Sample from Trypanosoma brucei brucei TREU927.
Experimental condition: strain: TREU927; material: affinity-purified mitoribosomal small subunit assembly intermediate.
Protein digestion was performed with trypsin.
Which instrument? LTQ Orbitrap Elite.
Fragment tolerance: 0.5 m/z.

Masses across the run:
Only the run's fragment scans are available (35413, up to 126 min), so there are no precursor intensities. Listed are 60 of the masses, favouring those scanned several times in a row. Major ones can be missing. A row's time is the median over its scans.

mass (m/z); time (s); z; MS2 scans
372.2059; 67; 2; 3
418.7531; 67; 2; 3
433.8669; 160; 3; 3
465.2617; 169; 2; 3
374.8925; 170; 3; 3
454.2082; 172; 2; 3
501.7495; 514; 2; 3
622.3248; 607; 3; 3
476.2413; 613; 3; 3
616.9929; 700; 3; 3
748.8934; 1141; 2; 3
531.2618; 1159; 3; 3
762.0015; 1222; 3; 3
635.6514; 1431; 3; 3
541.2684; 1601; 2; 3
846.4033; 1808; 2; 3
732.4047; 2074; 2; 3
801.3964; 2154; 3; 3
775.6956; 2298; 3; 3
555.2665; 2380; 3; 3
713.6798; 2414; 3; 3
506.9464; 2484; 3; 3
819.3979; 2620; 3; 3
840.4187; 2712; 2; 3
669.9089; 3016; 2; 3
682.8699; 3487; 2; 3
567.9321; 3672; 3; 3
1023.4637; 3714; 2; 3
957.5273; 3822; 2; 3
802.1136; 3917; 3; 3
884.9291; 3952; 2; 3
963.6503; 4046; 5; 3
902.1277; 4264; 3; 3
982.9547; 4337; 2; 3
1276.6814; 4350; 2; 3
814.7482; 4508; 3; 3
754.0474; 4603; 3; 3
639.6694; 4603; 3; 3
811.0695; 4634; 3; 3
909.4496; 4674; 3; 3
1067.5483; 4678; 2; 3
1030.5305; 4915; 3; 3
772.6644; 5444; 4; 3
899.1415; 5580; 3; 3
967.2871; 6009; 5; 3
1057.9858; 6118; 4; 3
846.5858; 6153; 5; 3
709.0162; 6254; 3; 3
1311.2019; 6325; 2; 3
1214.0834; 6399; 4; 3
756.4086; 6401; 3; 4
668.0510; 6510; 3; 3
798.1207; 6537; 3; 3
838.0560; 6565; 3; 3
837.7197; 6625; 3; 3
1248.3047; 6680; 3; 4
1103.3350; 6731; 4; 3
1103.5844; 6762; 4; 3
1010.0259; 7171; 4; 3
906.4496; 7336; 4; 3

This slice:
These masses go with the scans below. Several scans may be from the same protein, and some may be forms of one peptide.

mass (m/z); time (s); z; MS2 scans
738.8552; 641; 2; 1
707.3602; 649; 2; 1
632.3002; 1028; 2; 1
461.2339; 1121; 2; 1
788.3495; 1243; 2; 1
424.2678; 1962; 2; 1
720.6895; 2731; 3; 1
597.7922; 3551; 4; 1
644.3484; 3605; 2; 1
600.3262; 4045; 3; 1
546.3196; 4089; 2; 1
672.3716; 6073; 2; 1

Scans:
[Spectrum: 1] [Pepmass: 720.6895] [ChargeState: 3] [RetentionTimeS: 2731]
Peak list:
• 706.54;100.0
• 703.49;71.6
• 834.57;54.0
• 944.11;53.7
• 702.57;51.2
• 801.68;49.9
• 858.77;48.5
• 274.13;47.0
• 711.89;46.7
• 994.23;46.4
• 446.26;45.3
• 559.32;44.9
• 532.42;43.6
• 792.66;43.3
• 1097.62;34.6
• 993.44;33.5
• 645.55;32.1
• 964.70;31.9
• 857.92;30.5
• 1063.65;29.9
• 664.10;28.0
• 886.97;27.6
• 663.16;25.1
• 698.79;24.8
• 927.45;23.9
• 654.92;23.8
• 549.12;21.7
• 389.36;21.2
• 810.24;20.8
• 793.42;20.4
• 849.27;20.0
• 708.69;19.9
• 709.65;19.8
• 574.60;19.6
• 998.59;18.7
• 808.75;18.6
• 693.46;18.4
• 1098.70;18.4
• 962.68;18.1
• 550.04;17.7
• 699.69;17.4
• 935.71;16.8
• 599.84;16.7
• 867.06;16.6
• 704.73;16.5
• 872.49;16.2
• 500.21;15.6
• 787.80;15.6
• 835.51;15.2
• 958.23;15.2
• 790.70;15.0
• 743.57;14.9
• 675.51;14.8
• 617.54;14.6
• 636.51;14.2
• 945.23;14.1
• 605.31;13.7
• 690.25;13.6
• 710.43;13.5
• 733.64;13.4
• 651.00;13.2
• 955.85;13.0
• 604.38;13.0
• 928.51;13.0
Interpretation: TMGNESHAVAVTQQFLGDVR, probability 99%
Marked peaks:
706.54 → y6+
834.57 → y7+
944.11 → b18++
702.57 → y13++
801.68 → b15++
274.13 → y2+
446.26 → y4+
559.32 → y5+
532.42 → y9++
792.66 → b15-H2O++
1097.62 → b11+
993.44 → b19++
964.70 → y18++
857.92 → b16++
1063.65 → y9+
664.10 → b13++
927.45 → b9+
389.36 → y3+
998.59 → b10+
1098.70 → b11+ isotope
962.68 → y8+
599.84 → b12++
500.21 → b10++
835.51 → y7+ isotope
617.54 → y11++
928.51 → b9+ isotope

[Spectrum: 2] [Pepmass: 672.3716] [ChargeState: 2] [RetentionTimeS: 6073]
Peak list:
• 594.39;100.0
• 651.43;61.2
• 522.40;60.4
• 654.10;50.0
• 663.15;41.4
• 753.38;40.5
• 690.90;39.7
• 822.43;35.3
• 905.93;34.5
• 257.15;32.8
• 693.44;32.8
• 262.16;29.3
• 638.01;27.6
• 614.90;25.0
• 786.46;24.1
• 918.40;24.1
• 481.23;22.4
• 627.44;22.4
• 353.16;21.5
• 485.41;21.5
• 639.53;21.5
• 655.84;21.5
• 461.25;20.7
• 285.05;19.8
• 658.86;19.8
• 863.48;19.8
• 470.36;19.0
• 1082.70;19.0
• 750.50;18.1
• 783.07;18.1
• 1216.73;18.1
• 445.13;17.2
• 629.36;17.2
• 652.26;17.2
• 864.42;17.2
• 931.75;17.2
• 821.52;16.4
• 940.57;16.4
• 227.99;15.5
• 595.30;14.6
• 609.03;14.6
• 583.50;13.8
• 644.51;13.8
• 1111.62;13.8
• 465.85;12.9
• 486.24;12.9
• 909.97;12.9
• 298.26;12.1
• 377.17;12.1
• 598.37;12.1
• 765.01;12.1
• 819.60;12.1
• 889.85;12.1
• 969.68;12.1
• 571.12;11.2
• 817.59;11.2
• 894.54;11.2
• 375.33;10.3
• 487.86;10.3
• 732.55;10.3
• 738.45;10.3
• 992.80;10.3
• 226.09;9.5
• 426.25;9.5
Interpretation: (-17.03)-QIQQLVEFLSR, probability 99%
Marked peaks:
594.39 → b5+
651.43 → y5+
522.40 → y4+
663.15 → precursor-H2O++
822.43 → b7+
693.44 → b6+
262.16 → y2+
481.23 → b4+
353.16 → b3+
863.48 → y7+
1082.70 → b9+
750.50 → y6+
652.26 → y5+ isotope
595.30 → b5+ isotope
375.33 → y3+

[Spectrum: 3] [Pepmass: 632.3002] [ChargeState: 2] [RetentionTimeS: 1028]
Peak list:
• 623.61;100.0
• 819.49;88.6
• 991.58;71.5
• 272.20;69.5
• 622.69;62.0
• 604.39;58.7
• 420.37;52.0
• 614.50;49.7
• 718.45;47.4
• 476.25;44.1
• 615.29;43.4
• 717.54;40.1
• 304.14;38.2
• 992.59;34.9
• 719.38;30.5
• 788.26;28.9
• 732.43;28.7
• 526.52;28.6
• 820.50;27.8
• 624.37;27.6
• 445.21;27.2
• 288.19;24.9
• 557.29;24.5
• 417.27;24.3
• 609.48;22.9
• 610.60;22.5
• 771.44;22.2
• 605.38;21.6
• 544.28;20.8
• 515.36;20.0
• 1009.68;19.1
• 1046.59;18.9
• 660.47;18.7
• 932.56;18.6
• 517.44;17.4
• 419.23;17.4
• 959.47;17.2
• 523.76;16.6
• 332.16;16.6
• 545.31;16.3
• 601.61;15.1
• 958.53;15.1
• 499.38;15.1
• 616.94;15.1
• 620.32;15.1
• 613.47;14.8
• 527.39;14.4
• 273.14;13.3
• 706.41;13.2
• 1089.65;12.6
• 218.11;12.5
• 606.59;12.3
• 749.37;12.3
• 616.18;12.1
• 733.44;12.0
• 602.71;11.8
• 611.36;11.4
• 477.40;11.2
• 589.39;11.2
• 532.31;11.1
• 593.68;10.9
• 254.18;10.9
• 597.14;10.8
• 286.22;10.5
Interpretation: GC(+57.02)NLSQQGMLR, probability 99%
Marked peaks:
623.61 → precursor-H2O++
819.49 → y7+
604.39 → y5+
476.25 → y4+
304.14 → a3+
788.26 → b7+
732.43 → y6+
820.50 → y7+ isotope
445.21 → b4+
288.19 → y2+
417.27 → a4+
605.38 → y5+ isotope
1046.59 → y9+
932.56 → y8+
419.23 → y3+
959.47 → b9-NH3+
523.76 → y9++
332.16 → b3+
218.11 → b2+
733.44 → y6+ isotope
477.40 → y4+ isotope
532.31 → b5+

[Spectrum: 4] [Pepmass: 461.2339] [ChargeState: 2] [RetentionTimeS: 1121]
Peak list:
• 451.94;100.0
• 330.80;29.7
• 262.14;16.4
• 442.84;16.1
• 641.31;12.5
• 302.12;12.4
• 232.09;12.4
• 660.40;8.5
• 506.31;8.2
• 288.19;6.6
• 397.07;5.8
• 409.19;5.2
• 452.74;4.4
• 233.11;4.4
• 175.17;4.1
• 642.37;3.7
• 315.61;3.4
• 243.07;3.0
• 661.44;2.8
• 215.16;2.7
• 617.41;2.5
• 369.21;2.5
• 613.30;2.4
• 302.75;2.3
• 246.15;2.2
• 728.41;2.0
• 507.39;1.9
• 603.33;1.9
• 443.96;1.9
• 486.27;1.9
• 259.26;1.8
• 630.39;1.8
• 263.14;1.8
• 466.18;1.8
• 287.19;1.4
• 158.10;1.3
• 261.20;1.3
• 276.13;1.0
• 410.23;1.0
Interpretation: unassigned

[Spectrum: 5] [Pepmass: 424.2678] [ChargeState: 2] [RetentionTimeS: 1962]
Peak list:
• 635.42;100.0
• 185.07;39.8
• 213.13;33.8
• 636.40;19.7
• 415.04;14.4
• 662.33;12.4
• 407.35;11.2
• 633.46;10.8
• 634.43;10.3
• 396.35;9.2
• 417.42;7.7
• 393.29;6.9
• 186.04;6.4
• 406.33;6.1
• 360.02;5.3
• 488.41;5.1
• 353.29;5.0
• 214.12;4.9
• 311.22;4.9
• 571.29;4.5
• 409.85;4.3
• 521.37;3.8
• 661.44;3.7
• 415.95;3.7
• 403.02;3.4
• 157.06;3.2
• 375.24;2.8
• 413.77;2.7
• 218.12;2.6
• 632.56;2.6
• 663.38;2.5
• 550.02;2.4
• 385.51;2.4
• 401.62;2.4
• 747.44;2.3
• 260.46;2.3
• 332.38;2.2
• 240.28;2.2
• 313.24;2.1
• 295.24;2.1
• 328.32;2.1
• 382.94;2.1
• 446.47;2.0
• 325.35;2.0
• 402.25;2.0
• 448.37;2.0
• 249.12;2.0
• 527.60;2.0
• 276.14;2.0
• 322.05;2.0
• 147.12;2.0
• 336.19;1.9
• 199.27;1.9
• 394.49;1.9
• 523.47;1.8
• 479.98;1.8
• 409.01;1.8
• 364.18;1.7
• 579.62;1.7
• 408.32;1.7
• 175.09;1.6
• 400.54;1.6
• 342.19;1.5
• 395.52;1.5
Interpretation: LVFLVEK, probability 55%; other, probability 45%
Marked peaks:
635.42 → y5+
185.07 → a2+
213.13 → b2+
636.40 → y5+ isotope
415.04 → precursor-H2O++
488.41 → y4+
375.24 → y3+
332.38 → a3+

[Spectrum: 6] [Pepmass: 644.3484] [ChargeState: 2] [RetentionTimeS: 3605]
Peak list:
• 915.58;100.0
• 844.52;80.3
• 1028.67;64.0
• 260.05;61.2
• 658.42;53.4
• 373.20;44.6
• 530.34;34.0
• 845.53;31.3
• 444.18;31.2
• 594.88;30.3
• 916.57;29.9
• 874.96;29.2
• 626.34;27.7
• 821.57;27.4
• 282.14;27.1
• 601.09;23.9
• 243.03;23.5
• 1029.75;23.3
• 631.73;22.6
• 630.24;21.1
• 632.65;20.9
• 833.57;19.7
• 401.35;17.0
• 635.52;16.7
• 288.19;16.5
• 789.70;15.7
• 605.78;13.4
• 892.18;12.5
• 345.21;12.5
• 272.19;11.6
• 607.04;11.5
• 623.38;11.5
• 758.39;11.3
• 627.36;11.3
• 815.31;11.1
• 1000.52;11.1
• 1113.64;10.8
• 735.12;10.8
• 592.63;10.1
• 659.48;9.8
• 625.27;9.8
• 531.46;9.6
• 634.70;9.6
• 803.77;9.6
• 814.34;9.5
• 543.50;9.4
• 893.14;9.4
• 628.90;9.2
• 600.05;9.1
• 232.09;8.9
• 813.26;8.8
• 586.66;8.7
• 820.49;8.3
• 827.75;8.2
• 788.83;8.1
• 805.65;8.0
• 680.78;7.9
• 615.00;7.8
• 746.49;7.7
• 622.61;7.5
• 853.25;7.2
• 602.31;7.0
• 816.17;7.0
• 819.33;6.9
Interpretation: VC(+57.02)IAWQELLR, probability 99%
Marked peaks:
915.58 → y7+
844.52 → y6+
1028.67 → y8+
260.05 → b2+
658.42 → y5+
373.20 → b3+
530.34 → y4+
845.53 → y6+ isotope
444.18 → b4+
594.88 → y9++
916.57 → y7+ isotope
1029.75 → y8+ isotope
630.24 → b5+
401.35 → y3+
635.52 → precursor-H2O++
288.19 → y2+
345.21 → a3+
758.39 → b6+
1000.52 → b8+
1113.64 → b9+
659.48 → y5+ isotope
531.46 → y4+ isotope
232.09 → a2+

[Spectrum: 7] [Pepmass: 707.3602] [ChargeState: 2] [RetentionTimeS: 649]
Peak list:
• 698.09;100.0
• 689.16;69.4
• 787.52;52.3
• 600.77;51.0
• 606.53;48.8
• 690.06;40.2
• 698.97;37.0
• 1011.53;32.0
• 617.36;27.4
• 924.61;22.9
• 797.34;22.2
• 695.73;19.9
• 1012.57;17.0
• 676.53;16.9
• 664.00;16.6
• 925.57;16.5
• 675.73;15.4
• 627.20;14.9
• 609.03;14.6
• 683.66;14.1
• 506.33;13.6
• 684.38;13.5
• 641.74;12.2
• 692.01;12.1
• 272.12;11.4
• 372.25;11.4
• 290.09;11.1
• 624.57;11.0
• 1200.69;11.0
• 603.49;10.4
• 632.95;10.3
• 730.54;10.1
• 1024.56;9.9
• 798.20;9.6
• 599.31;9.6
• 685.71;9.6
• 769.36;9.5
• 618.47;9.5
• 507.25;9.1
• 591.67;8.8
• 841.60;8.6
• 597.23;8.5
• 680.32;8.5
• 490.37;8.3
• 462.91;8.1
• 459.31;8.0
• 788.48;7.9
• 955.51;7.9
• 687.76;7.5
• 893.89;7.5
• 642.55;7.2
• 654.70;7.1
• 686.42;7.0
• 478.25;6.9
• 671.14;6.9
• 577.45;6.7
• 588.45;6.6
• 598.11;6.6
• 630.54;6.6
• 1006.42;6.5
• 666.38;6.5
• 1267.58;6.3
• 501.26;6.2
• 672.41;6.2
Interpretation: MASLSHGIGTSPQK, probability 99%
Marked peaks:
698.09 → precursor-H2O++
787.52 → y8+
606.53 → y12++
1011.53 → y10+
617.36 → y6+
924.61 → y9+
797.34 → b8+
1012.57 → y10+ isotope
925.57 → y9+ isotope
627.20 → b6+
506.33 → y10++
684.38 → b7+
272.12 → b3-H2O+
372.25 → y3+
290.09 → b3+
730.54 → y7+
1024.56 → b11-H2O+
798.20 → b8+ isotope
599.31 → a6+ or y6-H2O+
769.36 → y8-H2O+ or a8+
618.47 → y6+ isotope
490.37 → b5+
462.91 → y9++
459.31 → y4+
788.48 → y8+ isotope
955.51 → b10+
478.25 → b10++
666.38 → b7-H2O+
1267.58 → b13+

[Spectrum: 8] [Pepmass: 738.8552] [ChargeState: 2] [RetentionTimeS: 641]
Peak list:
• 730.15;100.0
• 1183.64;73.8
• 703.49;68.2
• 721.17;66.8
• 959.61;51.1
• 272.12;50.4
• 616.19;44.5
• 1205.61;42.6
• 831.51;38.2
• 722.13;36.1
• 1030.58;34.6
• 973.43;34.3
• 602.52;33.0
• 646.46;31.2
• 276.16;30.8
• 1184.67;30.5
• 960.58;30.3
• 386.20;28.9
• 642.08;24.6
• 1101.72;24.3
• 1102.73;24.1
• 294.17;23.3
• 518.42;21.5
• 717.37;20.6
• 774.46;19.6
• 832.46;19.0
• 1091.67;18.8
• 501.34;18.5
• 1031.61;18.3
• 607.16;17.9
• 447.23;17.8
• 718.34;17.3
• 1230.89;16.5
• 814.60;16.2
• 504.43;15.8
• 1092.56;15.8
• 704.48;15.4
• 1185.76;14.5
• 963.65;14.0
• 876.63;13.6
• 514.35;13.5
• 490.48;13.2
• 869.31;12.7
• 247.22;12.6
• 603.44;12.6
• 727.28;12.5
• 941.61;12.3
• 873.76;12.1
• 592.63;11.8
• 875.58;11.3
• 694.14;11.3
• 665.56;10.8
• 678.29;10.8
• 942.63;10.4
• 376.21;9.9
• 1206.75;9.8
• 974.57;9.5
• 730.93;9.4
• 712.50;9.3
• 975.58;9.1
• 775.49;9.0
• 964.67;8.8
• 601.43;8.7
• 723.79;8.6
Interpretation: FVEAAQQTTDNPR, probability 99%
Marked peaks:
730.15 → precursor-H2O++
703.49 → y6+
959.61 → y8+
272.12 → y2+
616.19 → y11++
1205.61 → b11+
831.51 → y7+
1030.58 → y9+
602.52 → y5+
646.46 → b6+
960.58 → y8+ isotope
386.20 → y3+
1101.72 → y10+
518.42 → b5+
774.46 → b7+
832.46 → y7+ isotope
1091.67 → b10+
501.34 → y4+
1031.61 → y9+ isotope
447.23 → b4+
1092.56 → b10+ isotope
704.48 → y6+ isotope
490.48 → a5+
247.22 → b2+
603.44 → y5+ isotope
875.58 → b8+
665.56 → y12++
376.21 → b3+
1206.75 → b11+ isotope
775.49 → b7+ isotope

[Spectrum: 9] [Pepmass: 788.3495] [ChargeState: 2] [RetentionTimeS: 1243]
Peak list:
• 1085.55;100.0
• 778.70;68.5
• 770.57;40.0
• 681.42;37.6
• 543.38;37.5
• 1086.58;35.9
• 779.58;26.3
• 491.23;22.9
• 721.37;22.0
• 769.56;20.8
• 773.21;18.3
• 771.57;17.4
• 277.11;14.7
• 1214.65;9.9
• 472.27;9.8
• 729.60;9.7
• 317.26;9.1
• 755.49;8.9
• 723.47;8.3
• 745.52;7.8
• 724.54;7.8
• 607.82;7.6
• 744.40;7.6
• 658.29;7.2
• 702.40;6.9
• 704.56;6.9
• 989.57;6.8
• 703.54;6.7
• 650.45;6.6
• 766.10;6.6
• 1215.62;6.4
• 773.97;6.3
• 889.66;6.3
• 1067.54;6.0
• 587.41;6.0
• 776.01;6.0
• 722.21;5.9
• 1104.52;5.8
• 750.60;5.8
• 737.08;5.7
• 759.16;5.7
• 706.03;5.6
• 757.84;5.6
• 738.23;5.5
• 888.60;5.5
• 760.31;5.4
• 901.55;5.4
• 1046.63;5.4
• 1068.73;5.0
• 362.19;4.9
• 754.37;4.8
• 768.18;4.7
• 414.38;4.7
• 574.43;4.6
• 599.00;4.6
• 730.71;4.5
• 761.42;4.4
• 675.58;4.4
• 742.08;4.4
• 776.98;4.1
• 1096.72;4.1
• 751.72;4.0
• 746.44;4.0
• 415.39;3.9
Interpretation: DVFEPSDQADGPGNK, probability 99%
Marked peaks:
1085.55 → y11+
681.42 → y13++
543.38 → y11++
1086.58 → y11+ isotope
491.23 → b4+
1214.65 → y12+
472.27 → y5+
607.82 → y12++
658.29 → y7+
989.57 → b9+
1215.62 → y12+ isotope
1067.54 → y11-H2O+
587.41 → y6+
1104.52 → b10+
1068.73 → y11-H2O+ isotope
362.19 → b3+

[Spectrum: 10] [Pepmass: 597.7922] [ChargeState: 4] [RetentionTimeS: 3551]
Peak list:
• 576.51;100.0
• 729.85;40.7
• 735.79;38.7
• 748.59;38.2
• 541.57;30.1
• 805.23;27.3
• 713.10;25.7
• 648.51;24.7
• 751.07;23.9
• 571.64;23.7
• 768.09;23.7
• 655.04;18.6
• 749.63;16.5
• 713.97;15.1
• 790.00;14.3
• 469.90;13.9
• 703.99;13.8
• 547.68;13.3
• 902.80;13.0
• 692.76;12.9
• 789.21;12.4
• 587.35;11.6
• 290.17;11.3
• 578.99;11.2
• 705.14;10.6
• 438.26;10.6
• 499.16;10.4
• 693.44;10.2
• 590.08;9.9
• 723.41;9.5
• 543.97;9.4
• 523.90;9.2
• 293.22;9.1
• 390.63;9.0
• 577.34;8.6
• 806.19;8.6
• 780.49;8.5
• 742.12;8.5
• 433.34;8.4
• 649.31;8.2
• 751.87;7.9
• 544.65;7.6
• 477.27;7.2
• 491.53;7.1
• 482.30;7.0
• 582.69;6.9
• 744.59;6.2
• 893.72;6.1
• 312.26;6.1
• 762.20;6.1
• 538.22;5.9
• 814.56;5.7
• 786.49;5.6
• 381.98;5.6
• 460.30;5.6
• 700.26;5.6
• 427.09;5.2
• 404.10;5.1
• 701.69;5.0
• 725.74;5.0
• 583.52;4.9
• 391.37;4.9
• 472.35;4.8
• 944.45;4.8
Interpretation: SPELHSEIAELTHMLDLC(+57.02)HR, probability 99%
Marked peaks:
735.79 → y18+++
748.59 → y12++
541.57 → y8++
805.23 → y13++
713.10 → y11++
648.51 → y10++
547.68 → b10++
902.80 → b16++
293.22 → y4++
390.63 → b7++
780.49 → b7+
312.26 → y2+
700.26 → y5+
427.09 → b4+
472.35 → y3+
944.45 → y7+

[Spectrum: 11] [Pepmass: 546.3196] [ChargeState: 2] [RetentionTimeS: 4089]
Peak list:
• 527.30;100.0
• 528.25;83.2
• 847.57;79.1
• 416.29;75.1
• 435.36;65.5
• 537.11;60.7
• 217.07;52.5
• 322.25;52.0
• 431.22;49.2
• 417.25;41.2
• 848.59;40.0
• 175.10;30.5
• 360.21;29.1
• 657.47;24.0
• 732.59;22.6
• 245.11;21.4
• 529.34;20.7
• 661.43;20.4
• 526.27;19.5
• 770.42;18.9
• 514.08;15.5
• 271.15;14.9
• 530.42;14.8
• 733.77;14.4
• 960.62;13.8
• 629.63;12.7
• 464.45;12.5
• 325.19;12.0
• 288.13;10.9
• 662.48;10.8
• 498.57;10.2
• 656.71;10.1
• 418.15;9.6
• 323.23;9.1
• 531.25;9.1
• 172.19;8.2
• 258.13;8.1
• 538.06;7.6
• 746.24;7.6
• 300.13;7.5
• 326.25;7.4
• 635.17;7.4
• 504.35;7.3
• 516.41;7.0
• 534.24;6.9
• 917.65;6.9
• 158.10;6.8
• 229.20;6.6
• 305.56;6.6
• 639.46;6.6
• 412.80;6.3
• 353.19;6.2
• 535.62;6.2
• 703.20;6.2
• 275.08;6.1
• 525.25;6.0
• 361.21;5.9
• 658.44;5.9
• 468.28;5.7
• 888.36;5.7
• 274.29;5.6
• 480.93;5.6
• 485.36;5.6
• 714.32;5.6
Interpretation: MLDALLIFR, probability 99%
Marked peaks:
847.57 → y7+
435.36 → y3+
537.11 → precursor-H2O++
217.07 → a2+
322.25 → y2+
431.22 → b4+
848.59 → y7+ isotope
175.10 → y1+
360.21 → b3+
657.47 → b6+
732.59 → y6+
245.11 → b2+
661.43 → y5+
526.27 → b5-H2O+
770.42 → b7+
960.62 → y8+
662.48 → y5+ isotope
516.41 → a5+
917.65 → b8+
158.10 → y1-NH3+
639.46 → b6-H2O+
361.21 → b3+ isotope
658.44 → b6+ isotope
480.93 → y8++

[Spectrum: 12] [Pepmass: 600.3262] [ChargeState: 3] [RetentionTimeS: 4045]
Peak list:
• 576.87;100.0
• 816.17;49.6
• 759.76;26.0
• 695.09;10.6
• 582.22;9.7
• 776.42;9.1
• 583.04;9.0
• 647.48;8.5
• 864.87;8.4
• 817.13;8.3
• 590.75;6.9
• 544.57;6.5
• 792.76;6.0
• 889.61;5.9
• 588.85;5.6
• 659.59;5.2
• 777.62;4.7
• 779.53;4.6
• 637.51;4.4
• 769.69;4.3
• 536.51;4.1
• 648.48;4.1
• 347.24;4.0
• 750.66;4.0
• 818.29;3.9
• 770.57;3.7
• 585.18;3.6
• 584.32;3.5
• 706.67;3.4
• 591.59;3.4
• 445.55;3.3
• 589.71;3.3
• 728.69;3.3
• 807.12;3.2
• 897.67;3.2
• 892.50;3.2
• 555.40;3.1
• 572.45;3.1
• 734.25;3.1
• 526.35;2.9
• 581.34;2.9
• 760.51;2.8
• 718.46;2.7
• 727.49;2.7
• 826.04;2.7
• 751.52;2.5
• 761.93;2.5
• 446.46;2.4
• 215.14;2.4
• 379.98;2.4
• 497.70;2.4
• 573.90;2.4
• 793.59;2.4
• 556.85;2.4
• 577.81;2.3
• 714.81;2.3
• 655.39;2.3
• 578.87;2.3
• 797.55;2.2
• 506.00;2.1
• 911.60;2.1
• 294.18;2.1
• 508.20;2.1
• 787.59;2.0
Interpretation: APLEDALSLLEYHSLK, probability 99%
Marked peaks:
576.87 → b11++ or y15+++
816.17 → y14++
759.76 → y13++
695.09 → y12++
776.42 → y6+
647.48 → y5+
864.87 → y15++
889.61 → y7+
648.48 → y5+ isotope
347.24 → y3+
526.35 → b5+
797.55 → b8+

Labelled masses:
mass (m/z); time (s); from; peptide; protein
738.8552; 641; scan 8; FVEAAQQTTDNPR; Tb05.27M3.474
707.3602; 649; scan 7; MASLSHGIGTSPQK; Tb05.27M3.474
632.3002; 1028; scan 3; GC(+57.02)NLSQQGMLR; Tb05.27M3.474
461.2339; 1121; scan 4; no label; -
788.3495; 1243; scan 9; DVFEPSDQADGPGNK; Tb05.27M3.474
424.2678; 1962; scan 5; LVFLVEK (uncertain); Tb05.27M3.474, if the peptide is right
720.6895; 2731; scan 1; TMGNESHAVAVTQQFLGDVR; Tb05.27M3.474
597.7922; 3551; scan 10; SPELHSEIAELTHMLDLC(+57.02)HR; Tb05.27M3.474
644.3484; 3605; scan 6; VC(+57.02)IAWQELLR; Tb05.27M3.474
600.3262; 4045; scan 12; APLEDALSLLEYHSLK; Tb05.27M3.474
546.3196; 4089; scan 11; MLDALLIFR; Tb05.27M3.474
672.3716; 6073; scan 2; (-17.03)-QIQQLVEFLSR; Tb05.27M3.474

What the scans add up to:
- Scans 1, 2, 3, 6, 7, 8, 9, 10, 11 and 12: 10 peptides of Uncharacterized protein (Tb05.27M3.474, Q57Z60). These scans cover residues 220-234, 572-581, 657-667, 1110-1129, 2017-2030, 2960-2975, 3004-3012, 3307-3319, 3935-3945 and 4254-4273 of its 4692 residues. Scan 5 may belong here too.